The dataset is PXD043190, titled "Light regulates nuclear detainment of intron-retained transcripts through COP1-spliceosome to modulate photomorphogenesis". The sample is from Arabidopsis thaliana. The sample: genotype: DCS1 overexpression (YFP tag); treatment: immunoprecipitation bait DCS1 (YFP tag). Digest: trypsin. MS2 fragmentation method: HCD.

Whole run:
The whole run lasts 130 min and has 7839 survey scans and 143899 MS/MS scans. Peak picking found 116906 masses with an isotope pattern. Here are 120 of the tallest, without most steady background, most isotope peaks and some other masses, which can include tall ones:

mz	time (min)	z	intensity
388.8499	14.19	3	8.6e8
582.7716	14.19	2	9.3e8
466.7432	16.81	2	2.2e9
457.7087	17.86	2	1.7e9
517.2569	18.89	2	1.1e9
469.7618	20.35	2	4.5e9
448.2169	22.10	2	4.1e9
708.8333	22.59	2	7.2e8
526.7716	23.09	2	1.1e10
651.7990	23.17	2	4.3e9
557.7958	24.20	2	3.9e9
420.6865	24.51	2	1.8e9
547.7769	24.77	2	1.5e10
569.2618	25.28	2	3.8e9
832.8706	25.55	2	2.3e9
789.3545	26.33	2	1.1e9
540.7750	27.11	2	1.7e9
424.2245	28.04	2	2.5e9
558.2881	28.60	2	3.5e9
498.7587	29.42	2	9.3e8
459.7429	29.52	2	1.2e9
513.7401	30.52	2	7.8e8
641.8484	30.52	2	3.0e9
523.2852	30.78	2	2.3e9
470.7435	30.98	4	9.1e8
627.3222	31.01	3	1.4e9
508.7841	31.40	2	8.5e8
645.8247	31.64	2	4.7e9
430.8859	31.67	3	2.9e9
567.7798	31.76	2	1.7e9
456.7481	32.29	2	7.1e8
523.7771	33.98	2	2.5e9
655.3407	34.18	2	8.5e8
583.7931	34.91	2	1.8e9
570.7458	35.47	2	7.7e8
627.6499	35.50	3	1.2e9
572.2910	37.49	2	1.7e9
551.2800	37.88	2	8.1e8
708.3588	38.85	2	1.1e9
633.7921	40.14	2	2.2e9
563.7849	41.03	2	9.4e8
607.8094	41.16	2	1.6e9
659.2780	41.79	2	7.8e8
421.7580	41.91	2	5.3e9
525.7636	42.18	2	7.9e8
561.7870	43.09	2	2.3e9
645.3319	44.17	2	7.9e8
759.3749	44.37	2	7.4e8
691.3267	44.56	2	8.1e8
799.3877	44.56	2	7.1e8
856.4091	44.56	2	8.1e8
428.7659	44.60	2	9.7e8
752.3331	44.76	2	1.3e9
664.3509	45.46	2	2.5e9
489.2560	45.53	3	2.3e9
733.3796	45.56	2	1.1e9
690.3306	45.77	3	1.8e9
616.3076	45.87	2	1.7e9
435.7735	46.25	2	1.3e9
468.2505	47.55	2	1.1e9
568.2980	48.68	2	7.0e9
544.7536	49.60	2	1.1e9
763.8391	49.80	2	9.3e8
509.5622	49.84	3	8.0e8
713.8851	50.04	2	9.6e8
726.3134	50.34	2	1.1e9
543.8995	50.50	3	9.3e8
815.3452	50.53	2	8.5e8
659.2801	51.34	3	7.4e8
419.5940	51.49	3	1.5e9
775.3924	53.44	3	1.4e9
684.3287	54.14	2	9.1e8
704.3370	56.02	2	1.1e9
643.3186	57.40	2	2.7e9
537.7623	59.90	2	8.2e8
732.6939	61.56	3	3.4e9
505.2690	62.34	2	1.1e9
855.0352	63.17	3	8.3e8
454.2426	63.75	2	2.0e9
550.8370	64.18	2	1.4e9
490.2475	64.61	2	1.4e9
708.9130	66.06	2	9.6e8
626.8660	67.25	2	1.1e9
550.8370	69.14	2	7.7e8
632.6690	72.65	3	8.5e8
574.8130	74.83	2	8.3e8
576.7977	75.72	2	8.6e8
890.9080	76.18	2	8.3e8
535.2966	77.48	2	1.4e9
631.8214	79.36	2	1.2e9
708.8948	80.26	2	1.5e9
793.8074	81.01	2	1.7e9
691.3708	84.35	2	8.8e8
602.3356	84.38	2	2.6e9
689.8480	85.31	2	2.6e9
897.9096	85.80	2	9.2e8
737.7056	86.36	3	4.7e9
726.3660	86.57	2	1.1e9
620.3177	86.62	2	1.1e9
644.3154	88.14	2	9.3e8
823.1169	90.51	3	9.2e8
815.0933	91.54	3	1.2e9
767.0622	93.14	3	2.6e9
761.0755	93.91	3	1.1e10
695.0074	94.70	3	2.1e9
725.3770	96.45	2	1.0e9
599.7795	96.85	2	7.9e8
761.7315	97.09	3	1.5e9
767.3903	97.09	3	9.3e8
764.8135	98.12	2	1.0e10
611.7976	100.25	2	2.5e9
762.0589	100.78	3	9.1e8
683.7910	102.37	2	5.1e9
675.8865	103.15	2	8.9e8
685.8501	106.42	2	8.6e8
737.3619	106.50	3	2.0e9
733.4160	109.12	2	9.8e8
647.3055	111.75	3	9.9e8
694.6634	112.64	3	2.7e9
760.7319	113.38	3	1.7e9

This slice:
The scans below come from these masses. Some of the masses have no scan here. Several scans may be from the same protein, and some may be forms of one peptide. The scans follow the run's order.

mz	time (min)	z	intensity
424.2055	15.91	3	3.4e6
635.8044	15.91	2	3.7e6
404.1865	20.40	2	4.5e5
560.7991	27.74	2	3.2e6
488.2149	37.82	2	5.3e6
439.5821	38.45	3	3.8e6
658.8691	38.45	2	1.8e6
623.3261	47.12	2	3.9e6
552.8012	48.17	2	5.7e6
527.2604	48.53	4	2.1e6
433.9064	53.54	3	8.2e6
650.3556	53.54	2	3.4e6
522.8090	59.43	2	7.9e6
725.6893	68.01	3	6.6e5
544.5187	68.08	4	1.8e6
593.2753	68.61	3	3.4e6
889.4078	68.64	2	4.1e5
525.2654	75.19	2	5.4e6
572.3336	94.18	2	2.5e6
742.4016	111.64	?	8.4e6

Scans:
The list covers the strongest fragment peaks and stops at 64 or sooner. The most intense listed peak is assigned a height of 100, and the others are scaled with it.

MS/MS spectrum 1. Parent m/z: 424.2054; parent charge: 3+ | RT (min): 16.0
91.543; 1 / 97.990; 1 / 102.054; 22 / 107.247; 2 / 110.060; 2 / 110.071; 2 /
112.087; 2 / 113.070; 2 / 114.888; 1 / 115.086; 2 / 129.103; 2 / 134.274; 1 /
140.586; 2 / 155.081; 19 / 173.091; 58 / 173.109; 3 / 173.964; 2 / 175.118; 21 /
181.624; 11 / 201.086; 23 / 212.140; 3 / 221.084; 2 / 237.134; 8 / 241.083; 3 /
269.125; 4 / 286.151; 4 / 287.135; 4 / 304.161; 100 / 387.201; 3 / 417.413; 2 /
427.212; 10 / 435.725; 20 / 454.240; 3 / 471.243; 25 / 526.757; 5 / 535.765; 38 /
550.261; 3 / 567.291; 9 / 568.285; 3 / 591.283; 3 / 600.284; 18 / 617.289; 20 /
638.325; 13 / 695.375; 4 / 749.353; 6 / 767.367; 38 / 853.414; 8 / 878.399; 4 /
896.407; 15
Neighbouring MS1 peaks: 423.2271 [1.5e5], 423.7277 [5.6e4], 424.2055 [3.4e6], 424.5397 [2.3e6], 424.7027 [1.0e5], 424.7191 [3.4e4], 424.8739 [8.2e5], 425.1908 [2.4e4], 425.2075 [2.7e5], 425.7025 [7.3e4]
Labelled peaks:
102.05 → immonium E
112.09 → immonium R-NH3
173.09 → a2
175.12 → y1
201.09 → b2
286.15 → y2-H2O
287.14 → y2-NH3
304.16 → y2
387.20 → y6++
427.21 → y7-NH3++
435.73 → y7++
454.24 → int EAPR
471.24 → y8++
526.76 → y9-H2O++
535.77 → y9++
567.29 → int PRPTD
591.28 → y10-H2O++
600.28 → y10++
617.29 → y5
853.41 → y7-NH3
Possible peptides:
#1 AEEAPRPTDER (confidence 0.99)
Protein: SOUL heme-binding family protein (SOUL-1, F4IRX7)

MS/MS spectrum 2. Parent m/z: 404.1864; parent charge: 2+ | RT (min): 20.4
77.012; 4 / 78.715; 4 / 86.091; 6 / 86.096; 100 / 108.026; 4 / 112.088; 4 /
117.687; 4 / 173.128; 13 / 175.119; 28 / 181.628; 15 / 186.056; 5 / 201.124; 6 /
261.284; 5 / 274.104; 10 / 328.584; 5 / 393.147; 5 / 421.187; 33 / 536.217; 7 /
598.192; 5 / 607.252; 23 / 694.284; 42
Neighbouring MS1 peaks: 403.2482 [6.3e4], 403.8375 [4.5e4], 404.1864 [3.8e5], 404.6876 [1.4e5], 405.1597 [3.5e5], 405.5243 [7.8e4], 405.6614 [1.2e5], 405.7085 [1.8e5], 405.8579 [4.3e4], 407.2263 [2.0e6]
Labelled peaks:
86.10 → immonium L/I
112.09 → immonium R-NH3
173.13 → a2
175.12 → y1
201.12 → b2
274.10 → int SAD
421.19 → y3
536.22 → y4
607.25 → y5
694.28 → y6
Possible peptides:
#1 ISADMDR (confidence 0.99)
Protein: hypothetical protein (AT9943_LOCUS18608, A0A7G2FD53)

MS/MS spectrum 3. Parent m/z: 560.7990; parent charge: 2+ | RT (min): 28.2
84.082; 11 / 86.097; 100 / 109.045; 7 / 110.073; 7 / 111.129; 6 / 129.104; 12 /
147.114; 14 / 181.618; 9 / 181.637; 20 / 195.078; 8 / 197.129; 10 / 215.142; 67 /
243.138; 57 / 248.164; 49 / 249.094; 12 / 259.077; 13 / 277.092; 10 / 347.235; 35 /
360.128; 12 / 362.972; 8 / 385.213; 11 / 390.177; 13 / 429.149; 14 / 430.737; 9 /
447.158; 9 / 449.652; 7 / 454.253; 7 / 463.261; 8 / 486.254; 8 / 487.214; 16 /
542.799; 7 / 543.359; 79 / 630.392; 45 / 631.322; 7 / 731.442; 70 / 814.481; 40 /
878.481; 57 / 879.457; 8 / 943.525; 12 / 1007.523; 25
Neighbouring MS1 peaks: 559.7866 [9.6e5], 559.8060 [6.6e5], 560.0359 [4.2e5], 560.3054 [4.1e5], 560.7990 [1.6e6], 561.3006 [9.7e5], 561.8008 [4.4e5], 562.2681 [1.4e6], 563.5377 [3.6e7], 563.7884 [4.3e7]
Labelled peaks:
84.08 → immonium K-NH3
86.10 → immonium L/I
129.10 → y1-H2O
147.11 → y1
215.14 → a2
243.14 → b2
248.16 → y2
249.09 → int M(ox)T
259.08 → int EM(ox)-H2O
277.09 → int EM(ox)
347.24 → y3
385.21 → int TSPV
390.18 → b3
430.74 → y8-H2O++
543.36 → y5
630.39 → y6
731.44 → y7
814.48 → y8-CH4SO
878.48 → y8
943.53 → y9-CH4SO
1007.52 → y9
Possible peptides:
#1 IEM(ox)TSPVVTK (confidence 0.99)
Protein: SOUL heme-binding family protein (SOUL-1, F4IRX7)

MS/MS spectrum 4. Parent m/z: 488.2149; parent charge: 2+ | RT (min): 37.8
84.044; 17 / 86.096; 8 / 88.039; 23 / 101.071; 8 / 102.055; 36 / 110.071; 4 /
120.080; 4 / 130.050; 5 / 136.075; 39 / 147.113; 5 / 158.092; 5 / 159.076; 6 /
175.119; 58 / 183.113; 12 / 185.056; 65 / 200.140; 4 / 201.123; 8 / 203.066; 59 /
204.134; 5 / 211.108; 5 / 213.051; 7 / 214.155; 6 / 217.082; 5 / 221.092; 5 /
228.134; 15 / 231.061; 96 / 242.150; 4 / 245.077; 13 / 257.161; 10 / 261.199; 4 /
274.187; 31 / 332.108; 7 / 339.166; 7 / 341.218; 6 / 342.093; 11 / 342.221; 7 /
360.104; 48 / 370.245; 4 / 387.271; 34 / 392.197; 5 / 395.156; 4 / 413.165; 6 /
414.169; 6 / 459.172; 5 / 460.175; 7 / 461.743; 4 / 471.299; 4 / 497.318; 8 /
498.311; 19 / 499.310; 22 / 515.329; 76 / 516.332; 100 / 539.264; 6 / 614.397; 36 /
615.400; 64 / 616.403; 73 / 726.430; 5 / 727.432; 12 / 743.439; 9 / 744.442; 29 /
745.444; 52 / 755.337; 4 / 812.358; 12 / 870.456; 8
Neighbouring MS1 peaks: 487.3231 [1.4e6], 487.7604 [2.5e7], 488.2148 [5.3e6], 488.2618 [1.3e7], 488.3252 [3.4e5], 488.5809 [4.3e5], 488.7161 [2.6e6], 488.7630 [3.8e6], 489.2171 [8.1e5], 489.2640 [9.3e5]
Labelled peaks:
84.04 → immonium E-H2O
102.06 → immonium E
120.08 → immonium F
136.08 → immonium Y
147.11 → y1
204.13 → y2
221.09 → b2
392.20 → y4
539.26 → y5
755.34 → y7
812.36 → y8
Possible peptides:
#1 YGSEFGMGK (confidence 0.90)
Protein: hypothetical protein (AT9943_LOCUS18608, A0A7G2FD53)
Further peaks fit a co-eluting peptide: DDEVQIVR, charge 2, m/z 487.25; its peaks: y1 175.12, b2 231.06, y2 274.19, b3 360.10, y3 387.27, b4 459.17, y4 515.33, y5 614.40, y6 743.44

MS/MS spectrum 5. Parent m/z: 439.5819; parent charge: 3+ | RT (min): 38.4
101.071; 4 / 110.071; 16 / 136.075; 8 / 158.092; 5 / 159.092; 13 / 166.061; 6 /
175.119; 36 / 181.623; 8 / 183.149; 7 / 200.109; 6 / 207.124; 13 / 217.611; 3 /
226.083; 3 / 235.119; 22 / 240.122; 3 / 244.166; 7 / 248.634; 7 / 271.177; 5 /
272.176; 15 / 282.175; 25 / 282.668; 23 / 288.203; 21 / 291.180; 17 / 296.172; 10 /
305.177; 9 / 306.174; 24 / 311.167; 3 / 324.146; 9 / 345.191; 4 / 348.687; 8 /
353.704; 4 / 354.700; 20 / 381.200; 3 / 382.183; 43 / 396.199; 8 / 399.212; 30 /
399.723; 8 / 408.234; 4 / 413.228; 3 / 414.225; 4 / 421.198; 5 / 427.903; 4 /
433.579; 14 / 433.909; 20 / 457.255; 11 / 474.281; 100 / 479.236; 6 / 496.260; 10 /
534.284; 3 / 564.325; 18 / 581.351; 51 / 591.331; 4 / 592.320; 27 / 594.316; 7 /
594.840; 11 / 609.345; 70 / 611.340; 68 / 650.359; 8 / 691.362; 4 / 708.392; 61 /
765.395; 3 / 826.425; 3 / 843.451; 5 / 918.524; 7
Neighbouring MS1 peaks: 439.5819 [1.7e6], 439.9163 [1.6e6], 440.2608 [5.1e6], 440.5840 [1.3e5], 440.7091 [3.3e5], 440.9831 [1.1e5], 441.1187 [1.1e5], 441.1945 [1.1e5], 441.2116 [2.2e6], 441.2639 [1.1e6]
Labelled peaks:
101.07 → a1
110.07 → immonium H
158.09 → y1-NH3
159.09 → immonium W
175.12 → y1
200.11 → b3++
207.12 → int PH-CO
226.08 → b2-NH3
235.12 → int PH
240.12 → b4-NH3++
248.63 → b4++
271.18 → y2-NH3
288.20 → y2
296.17 → b5-H2O++
305.18 → b5++
306.17 → y4++
324.15 → int HW
345.19 → b6-NH3++
353.70 → b6++
354.70 → y5++
381.20 → b3-H2O
382.18 → b3-NH3
399.21 → b3
413.23 → b7-H2O++
421.20 → int PHW
433.58 → parent-H2O+++
433.91 → parent-NH3+++
457.26 → y3-NH3
474.28 → y3
479.24 → b4-NH3
496.26 → b4
534.28 → int IPHW
581.35 → a5
591.33 → b5-H2O
592.32 → b5-NH3
594.32 → y4-NH3
594.84 → y9++
609.35 → b5
611.34 → y4
691.36 → y5-NH3
708.39 → y5
826.43 → b7-NH3
843.45 → b7
918.52 → y7
Possible peptides:
#1 QNRPIPHWIR (confidence 0.99)
Protein: Large ribosomal subunit protein eL39z/eL39x (RPL39A, P51424)

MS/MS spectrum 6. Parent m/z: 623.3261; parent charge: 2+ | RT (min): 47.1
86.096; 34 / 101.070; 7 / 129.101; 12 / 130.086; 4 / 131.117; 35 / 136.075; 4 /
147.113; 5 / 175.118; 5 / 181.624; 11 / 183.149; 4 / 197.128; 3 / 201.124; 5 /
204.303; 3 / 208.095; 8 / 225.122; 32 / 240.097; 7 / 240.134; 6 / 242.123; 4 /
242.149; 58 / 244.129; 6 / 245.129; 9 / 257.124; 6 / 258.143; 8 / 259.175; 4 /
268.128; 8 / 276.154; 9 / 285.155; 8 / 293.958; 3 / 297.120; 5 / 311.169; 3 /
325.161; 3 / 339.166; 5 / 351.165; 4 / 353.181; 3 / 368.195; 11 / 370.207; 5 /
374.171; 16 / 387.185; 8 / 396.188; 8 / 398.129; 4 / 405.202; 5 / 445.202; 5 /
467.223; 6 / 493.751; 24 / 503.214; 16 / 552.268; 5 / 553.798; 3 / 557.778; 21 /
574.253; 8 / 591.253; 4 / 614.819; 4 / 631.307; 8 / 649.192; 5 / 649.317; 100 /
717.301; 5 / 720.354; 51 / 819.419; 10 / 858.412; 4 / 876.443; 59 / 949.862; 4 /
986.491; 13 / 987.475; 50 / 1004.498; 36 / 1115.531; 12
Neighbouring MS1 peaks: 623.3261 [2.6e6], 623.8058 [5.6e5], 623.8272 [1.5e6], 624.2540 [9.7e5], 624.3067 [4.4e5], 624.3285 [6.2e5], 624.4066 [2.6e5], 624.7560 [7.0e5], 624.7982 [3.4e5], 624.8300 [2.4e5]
Labelled peaks:
86.10 → immonium L/I
101.07 → immonium Q
129.10 → y1-H2O
130.09 → y1-NH3
147.11 → y1
225.12 → b2-NH3
242.15 → b2
245.13 → int PF
257.12 → int QQ
258.14 → y2-H2O
276.15 → y2
285.16 → int QGV
325.16 → y5++
353.18 → b3-NH3
370.21 → b3
374.17 → int PFE
387.19 → y3-H2O
405.20 → y3
493.75 → y9-H2O++
503.21 → int PFEE
552.27 → y4
557.78 → y10-H2O++
614.82 → parent-NH3++
631.31 → y5-H2O
649.32 → y5
720.35 → y6
819.42 → y7
876.44 → y8
986.49 → y9-H2O
987.48 → y9-NH3
1004.50 → y9
1115.53 → y10-NH3
Possible peptides:
#1 LQQGVAPFEEK (confidence 0.99)
Protein: 4-hydroxy-3-methylbut-2-en-1-yl diphosphate synthase (ferredoxin), chloroplastic (ISPG, F4K0E8)

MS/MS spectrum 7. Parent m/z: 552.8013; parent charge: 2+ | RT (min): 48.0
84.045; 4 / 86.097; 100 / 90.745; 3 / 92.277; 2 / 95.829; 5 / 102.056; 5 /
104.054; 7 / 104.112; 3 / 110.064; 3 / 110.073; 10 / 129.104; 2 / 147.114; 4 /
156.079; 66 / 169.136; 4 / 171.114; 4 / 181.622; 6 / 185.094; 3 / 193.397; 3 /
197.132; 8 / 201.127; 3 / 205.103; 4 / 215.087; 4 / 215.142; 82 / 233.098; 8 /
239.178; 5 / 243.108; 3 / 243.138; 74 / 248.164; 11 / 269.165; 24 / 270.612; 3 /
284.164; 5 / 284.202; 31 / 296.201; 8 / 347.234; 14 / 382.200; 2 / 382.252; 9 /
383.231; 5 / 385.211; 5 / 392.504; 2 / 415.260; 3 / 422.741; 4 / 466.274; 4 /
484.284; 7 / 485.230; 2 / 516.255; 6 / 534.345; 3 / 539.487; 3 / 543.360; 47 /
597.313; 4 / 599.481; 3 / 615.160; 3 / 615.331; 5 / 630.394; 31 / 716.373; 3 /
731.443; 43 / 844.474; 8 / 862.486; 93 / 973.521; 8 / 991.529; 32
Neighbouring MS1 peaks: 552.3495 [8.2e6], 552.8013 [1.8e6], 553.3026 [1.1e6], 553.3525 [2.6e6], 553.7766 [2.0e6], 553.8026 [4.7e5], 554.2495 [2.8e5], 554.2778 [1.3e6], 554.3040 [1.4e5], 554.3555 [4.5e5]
Compared with scan 3, the neutral mass is about 16.00 Da lighter. Recurring here: scan 3's b2, y1, y2, y3, y5, y6 and y7. Shifted by that mass: scan 3's y8 to 862.49, y9 to 991.53.
Labelled peaks:
84.05 → immonium E-H2O
86.10 → immonium L/I
102.06 → immonium E
104.05 → immonium M
129.10 → y1-H2O
147.11 → y1
169.14 → int PV-CO
185.09 → int SP
197.13 → int PV
201.13 → int VT
205.10 → int MT-CO
215.09 → int MT-H2O
215.14 → a2
233.10 → int MT
243.14 → b2
248.16 → y2
284.16 → int SPV
296.20 → int PVV
347.23 → y3
422.74 → y8-H2O++
543.36 → y5
630.39 → y6
731.44 → y7
844.47 → y8-H2O
862.49 → y8
973.52 → y9-H2O
991.53 → y9
Possible peptides:
#1 IEMTSPVVTK (confidence 0.99)
Protein: SOUL heme-binding family protein (SOUL-1, F4IRX7)

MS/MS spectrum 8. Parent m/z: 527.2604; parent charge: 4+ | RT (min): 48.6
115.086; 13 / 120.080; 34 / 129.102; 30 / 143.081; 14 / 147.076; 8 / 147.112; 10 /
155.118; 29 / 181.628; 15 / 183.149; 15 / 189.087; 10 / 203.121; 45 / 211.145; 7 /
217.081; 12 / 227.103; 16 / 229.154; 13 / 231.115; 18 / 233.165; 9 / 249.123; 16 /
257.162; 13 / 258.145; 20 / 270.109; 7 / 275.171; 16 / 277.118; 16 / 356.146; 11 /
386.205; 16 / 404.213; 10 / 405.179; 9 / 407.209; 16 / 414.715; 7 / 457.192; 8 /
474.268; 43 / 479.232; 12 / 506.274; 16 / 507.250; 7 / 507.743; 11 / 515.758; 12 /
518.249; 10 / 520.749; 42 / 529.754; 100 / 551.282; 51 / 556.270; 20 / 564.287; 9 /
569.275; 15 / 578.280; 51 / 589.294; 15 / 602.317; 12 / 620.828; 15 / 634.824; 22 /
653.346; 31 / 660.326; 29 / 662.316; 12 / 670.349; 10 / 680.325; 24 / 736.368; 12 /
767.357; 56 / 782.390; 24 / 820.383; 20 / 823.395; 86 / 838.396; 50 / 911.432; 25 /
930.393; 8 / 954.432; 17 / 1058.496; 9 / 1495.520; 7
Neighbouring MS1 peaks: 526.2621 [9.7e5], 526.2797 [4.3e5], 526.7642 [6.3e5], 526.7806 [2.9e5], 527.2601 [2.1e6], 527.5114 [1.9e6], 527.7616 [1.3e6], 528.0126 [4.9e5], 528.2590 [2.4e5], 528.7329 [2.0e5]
Labelled peaks:
120.08 → immonium F
129.10 → y1-H2O
147.11 → y1
183.15 → int PI-CO
189.09 → int SE-CO
211.15 → int PI
217.08 → int SE
227.10 → b2-NH3
249.12 → int EF-CO
257.16 → y2-H2O
258.15 → y2-NH3
275.17 → y2
277.12 → int EF
356.15 → b3-NH3
386.21 → y3-H2O
404.21 → y3
405.18 → int FEQ
414.72 → b7++
457.19 → b4-NH3
479.23 → b8++
515.76 → y9-H2O++
520.75 → b9-H2O++
529.75 → b9++
551.28 → y4
569.28 → b10-H2O++
578.28 → b10++
602.32 → b5
634.82 → b11++
662.32 → y5-H2O
670.35 → b12++
680.33 → y5
767.36 → y6
820.38 → y7-H2O
838.40 → y7
1058.50 → b9
Possible peptides:
#1 KDETKPEETPIASEFEQK (confidence 0.99)
Protein: Dehydrin ERD14 (ERD14, P42763)

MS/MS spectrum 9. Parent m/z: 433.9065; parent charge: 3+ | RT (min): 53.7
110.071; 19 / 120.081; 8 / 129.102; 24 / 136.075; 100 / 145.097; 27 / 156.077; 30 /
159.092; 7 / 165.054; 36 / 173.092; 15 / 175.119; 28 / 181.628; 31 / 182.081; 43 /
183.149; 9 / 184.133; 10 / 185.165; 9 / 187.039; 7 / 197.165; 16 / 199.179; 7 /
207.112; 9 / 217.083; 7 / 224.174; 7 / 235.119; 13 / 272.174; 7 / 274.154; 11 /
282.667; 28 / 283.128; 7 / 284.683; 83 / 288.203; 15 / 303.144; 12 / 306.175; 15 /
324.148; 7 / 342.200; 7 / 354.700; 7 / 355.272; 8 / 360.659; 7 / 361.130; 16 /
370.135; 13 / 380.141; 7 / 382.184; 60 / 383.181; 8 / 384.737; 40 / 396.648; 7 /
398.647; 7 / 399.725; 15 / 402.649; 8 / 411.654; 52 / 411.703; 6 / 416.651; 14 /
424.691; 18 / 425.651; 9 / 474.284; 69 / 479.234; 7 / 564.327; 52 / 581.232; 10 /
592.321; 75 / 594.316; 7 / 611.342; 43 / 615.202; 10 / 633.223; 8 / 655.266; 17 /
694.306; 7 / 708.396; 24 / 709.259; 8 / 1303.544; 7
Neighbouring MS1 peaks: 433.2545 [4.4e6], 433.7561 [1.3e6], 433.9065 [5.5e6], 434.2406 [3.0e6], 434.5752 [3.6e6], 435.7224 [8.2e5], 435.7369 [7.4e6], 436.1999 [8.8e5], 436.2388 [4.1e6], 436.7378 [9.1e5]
Against scan 5, this peptide measures about 17.03 Da lighter. Recurring here: scan 5's y1, y2, y3, y4, y4++, y5 and y5++. Shifted by that mass: that scan's b3 to 382.18, b4 to 479.23, b5 to 592.32.
Labelled peaks:
110.07 → immonium H
159.09 → immonium W
175.12 → y1
288.20 → y2
306.18 → y4++
354.70 → y5++
382.18 → b3
474.28 → y3
479.23 → b4
564.33 → a5
592.32 → b5
594.32 → y4-NH3
611.34 → y4
708.40 → y5
Possible peptides:
#1 (pyro)-QNRPIPHWIR (confidence 0.99)
Protein: Large ribosomal subunit protein eL39z/eL39x (RPL39A, P51424)

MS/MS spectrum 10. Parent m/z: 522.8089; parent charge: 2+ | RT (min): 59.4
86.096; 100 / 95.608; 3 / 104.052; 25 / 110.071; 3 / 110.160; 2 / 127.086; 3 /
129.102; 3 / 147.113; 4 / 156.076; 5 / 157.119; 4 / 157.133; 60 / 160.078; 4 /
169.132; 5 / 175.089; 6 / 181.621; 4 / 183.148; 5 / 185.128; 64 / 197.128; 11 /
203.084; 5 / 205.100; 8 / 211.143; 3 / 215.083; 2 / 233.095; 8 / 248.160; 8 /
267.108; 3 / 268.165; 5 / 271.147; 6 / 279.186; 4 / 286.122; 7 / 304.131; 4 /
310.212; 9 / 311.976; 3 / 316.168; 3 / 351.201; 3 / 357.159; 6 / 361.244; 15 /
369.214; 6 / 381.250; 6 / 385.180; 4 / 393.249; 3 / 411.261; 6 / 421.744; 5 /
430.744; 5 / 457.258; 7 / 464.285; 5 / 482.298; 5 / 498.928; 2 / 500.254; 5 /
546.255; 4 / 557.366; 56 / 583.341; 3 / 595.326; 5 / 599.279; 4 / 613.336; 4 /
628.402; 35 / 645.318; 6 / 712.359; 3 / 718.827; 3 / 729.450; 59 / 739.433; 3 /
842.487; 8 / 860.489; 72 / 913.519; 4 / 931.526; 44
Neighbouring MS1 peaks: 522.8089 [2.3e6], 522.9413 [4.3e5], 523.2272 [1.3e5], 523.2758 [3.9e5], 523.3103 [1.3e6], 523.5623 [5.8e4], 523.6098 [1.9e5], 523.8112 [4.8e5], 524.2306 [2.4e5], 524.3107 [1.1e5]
Labelled peaks:
86.10 → immonium L/I
104.05 → immonium M
129.10 → y1-H2O
147.11 → y1
157.13 → a2
169.13 → int PV-CO
175.09 → int AM-CO
185.13 → b2
197.13 → int PV
203.08 → int AM
205.10 → int MT-CO
215.08 → int MT-H2O
233.10 → int MT
248.16 → y2
268.17 → int APV
279.19 → y5++
286.12 → int AMT-H2O
304.13 → int AMT
310.21 → int PVI
316.17 → b3
361.24 → y3
369.21 → int TAPV
381.25 → int APVI
411.26 → int PVIT
421.74 → y8-H2O++
430.74 → y8++
457.26 → y9-H2O++
557.37 → y5
628.40 → y6
729.45 → y7
842.49 → y8-H2O
860.49 → y8
913.52 → y9-H2O
931.53 → y9
Possible peptides:
#1 IAMTAPVITK (confidence 0.99)
Protein: SOUL heme-binding family protein (SOUL-1, F4IRX7)

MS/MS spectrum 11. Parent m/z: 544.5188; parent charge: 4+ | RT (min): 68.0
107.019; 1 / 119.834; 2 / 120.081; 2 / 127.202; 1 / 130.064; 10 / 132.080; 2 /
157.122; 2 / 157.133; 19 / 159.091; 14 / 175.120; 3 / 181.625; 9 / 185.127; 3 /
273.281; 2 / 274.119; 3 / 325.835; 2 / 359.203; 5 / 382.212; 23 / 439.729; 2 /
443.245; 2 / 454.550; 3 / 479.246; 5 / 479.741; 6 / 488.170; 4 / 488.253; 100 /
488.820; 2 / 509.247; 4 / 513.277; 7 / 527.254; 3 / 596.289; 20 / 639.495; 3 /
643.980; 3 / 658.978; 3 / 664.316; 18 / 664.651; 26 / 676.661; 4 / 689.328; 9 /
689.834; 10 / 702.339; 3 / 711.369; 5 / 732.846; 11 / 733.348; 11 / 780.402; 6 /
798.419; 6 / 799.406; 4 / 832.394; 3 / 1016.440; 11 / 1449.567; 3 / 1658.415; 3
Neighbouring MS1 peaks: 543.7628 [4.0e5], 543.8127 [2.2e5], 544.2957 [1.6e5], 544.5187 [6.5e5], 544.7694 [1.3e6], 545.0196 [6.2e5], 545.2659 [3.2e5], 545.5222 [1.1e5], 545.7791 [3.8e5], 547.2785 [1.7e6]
Labelled peaks:
120.08 → immonium F
157.13 → a2
159.09 → immonium W
175.12 → y1
185.13 → b2
274.12 → int SW
325.84 → y8+++
359.20 → y3
382.21 → y6++
439.73 → y7++
479.25 → y8-H2O++
479.74 → y8-NH3++
488.25 → y8++
513.28 → b5
596.29 → y10++
664.32 → y17+++
664.65 → y17+++ 13C
689.33 → y11++
689.83 → y11++ 13C
711.37 → b7
732.85 → y12++
733.35 → y12++ 13C
780.40 → b8-H2O
798.42 → b8
Possible peptides:
#1 AIGRDPTSWTDPDTFRPSR (confidence 0.99)
Protein: Cytochrome P450 84A1 (CYP84A1, Q42600)

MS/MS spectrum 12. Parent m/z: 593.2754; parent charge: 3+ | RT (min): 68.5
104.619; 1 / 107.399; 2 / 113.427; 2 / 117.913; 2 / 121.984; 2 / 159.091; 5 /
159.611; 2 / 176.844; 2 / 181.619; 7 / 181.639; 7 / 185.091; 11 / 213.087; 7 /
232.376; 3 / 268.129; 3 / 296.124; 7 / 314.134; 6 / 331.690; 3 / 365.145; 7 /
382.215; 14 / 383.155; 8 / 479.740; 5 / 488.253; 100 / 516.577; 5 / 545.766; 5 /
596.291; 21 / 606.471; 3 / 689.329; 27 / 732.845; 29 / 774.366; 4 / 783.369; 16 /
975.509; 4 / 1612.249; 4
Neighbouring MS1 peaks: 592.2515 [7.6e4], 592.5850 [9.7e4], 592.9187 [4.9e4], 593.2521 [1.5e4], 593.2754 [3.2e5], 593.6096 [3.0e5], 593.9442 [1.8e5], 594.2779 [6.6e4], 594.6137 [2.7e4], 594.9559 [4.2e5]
Against scan 11, the neutral mass is about 397.24 Da lighter. The peaks in common include scan 11's y6++, y8++, y10++, y11++ and y12++. Shifted by that mass: scan 11's b7 to 314.13 (b3 here).
Labelled peaks:
159.09 → immonium W
185.09 → a2
213.09 → b2
296.12 → b3-H2O
314.13 → b3
331.69 → y5++
382.22 → y6++
383.16 → b4-H2O
479.74 → y8-NH3++
488.25 → y8++
545.77 → y9++
596.29 → y10++
689.33 → y11++
732.85 → y12++
774.37 → y13-H2O++
783.37 → y13++
975.51 → y8
Possible peptides:
#1 DPTSWTDPDTFRPSR (confidence 0.99)
Protein: Cytochrome P450 84A1 (CYP84A1, Q42600)

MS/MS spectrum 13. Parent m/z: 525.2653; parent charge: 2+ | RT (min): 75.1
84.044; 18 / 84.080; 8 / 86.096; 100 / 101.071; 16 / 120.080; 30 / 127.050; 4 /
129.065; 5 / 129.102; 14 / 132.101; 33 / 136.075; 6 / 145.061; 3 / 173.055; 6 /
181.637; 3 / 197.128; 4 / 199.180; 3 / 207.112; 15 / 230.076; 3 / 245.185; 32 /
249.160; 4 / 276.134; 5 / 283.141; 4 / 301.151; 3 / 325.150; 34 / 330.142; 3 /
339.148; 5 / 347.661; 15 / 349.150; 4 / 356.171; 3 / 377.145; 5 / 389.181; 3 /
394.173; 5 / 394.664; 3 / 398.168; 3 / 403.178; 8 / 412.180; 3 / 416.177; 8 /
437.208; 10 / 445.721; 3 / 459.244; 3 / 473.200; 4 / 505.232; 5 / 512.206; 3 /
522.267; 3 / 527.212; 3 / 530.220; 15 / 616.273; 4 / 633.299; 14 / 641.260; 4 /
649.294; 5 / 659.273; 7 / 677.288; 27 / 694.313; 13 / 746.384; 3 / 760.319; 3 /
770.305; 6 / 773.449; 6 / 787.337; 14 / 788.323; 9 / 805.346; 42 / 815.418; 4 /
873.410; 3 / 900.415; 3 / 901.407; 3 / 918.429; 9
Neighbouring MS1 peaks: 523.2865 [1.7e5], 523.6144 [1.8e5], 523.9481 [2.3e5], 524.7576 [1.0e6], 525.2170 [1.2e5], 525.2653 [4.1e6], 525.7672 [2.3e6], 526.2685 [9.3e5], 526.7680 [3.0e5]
Labelled peaks:
84.04 → immonium Q-NH3
84.08 → immonium K-NH3
86.10 → immonium L/I
101.07 → immonium Q
120.08 → immonium F
132.10 → y1
145.06 → a2
173.06 → b2
230.08 → int DGG
245.19 → y2
276.13 → int FQ
283.14 → b3-H2O
301.15 → b3
330.14 → b7-H2O++
339.15 → b7++
377.15 → int DGGF
394.17 → b8-H2O++
394.66 → b8-NH3++
398.17 → b4-H2O
403.18 → b8++
416.18 → b4
473.20 → b5
512.21 → b6-H2O
530.22 → b6
649.29 → a7
659.27 → b7-H2O
677.29 → b7
787.34 → b8-H2O
788.32 → b8-NH3
805.35 → b8
900.42 → b9-H2O
901.41 → b9-NH3
918.43 → b9
Possible peptides:
#1 GDKDGGFQLL (confidence 0.99)
Protein: SOUL heme-binding family protein (SOUL-1, F4IRX7)

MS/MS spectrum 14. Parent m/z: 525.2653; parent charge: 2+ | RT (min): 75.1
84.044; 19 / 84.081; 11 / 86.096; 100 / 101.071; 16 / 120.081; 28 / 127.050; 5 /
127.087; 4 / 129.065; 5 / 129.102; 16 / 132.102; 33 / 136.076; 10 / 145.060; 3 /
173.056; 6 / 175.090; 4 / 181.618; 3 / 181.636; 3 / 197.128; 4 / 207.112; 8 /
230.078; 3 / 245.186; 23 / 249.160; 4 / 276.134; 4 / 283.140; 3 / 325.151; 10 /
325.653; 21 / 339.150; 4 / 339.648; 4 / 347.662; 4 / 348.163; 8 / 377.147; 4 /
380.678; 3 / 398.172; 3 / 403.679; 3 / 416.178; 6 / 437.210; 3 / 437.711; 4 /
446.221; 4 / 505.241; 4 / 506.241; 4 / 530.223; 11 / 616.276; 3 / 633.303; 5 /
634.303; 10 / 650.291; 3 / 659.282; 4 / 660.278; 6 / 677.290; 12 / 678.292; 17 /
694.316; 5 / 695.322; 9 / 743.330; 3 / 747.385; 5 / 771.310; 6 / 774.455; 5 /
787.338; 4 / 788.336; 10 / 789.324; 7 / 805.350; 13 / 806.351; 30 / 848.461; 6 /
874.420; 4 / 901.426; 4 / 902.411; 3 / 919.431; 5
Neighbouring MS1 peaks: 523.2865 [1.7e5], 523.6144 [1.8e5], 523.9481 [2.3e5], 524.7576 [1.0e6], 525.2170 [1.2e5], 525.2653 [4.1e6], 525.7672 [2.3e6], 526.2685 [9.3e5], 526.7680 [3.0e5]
Same precursor as scan 13 and at about the same time. Recurring here: that scan's b2, b4, b6, b7, b7++, b8, y1 and y2.
Labelled peaks:
84.04 → immonium Q-NH3
84.08 → immonium K-NH3
86.10 → immonium L/I
101.07 → immonium Q
120.08 → immonium F
132.10 → y1
145.06 → a2
173.06 → b2
230.08 → int DGG
245.19 → y2
276.13 → int FQ
283.14 → b3-H2O
339.15 → b7++
377.15 → int DGGF
398.17 → b4-H2O
416.18 → b4
530.22 → b6
659.28 → b7-H2O
677.29 → b7
787.34 → b8-H2O
805.35 → b8
Possible peptides:
#1 GDKDGGFQLL (confidence 0.99)
Protein: SOUL heme-binding family protein (SOUL-1, F4IRX7)

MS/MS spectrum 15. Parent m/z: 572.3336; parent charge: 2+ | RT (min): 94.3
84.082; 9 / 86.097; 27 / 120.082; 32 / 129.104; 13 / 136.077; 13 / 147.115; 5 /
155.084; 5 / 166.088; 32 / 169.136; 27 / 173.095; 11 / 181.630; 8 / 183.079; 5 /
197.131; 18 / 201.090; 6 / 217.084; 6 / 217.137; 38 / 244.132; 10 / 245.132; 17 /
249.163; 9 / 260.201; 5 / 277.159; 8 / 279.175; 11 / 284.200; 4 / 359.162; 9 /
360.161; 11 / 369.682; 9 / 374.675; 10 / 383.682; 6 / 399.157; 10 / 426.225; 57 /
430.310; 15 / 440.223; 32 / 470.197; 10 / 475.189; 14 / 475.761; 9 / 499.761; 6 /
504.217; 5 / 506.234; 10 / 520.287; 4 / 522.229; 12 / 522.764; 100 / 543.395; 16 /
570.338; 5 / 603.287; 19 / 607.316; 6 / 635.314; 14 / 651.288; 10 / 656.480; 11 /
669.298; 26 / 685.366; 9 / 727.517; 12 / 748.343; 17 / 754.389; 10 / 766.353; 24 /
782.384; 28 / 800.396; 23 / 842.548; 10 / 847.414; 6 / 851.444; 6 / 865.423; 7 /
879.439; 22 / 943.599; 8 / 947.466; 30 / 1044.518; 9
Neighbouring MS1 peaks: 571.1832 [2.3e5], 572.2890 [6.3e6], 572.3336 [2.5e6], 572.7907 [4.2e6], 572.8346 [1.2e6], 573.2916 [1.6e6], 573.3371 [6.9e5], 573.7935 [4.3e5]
Labelled peaks:
84.08 → immonium K-NH3
86.10 → immonium L/I
129.10 → y1-H2O
147.12 → y1
173.10 → a2
183.08 → b2-H2O
201.09 → b2
260.20 → y2
399.16 → b4-H2O
430.31 → y4
470.20 → b5-H2O
543.40 → y5
656.48 → y6
727.52 → y7
842.55 → y8
943.60 → y9
Possible peptides:
#1 EATDALIGLIK (confidence 0.99)
Protein: 4-hydroxy-3-methylbut-2-en-1-yl diphosphate synthase (ferredoxin), chloroplastic (ISPG, F4K0E8)

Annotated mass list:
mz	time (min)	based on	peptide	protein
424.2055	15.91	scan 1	AEEAPRPTDER	SOUL-1
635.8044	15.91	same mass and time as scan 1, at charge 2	AEEAPRPTDER	SOUL-1
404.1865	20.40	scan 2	ISADMDR	hypothetical protein (A0A7G2FD53)
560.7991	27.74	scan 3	IEM(ox)TSPVVTK	SOUL-1
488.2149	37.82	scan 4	YGSEFGMGK	hypothetical protein (A0A7G2FD53)
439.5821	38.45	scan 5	QNRPIPHWIR	RPL39A
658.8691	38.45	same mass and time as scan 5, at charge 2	QNRPIPHWIR	RPL39A
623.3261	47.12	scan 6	LQQGVAPFEEK	ISPG
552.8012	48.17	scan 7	IEMTSPVVTK	SOUL-1
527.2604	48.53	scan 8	KDETKPEETPIASEFEQK	ERD14
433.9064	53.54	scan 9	(pyro)-QNRPIPHWIR	RPL39A
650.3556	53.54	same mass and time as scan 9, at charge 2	(pyro)-QNRPIPHWIR	RPL39A
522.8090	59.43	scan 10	IAMTAPVITK	SOUL-1
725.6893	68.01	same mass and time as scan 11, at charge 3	AIGRDPTSWTDPDTFRPSR	CYP84A1
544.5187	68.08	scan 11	AIGRDPTSWTDPDTFRPSR	CYP84A1
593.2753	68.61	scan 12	DPTSWTDPDTFRPSR	CYP84A1
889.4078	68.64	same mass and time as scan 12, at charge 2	DPTSWTDPDTFRPSR	CYP84A1
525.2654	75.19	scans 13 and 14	GDKDGGFQLL	SOUL-1
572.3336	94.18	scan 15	EATDALIGLIK	ISPG
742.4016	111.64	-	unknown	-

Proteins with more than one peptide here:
- Scans 1, 3, 7, 10, 13 and 14: 4 peptides of SOUL heme-binding family protein (SOUL-1, F4IRX7). These scans cover residues 77-86, 104-113, 132-141 and 165-175 of its 246 residues.
- Scans 2 and 4: 2 peptides of hypothetical protein (AT9943_LOCUS18608, A0A7G2FD53). These scans cover residues 804-810 and 838-846 of its 1271 residues.
- Scans 6 and 15: 2 peptides of 4-hydroxy-3-methylbut-2-en-1-yl diphosphate synthase (ferredoxin), chloroplastic (ISPG, F4K0E8). These scans cover residues 369-379 and 718-728 of its 741 residues.
- Scans 11 and 12: 2 peptides of Cytochrome P450 84A1 (CYP84A1, Q42600). These scans cover residues 414-432 of its 520 residues.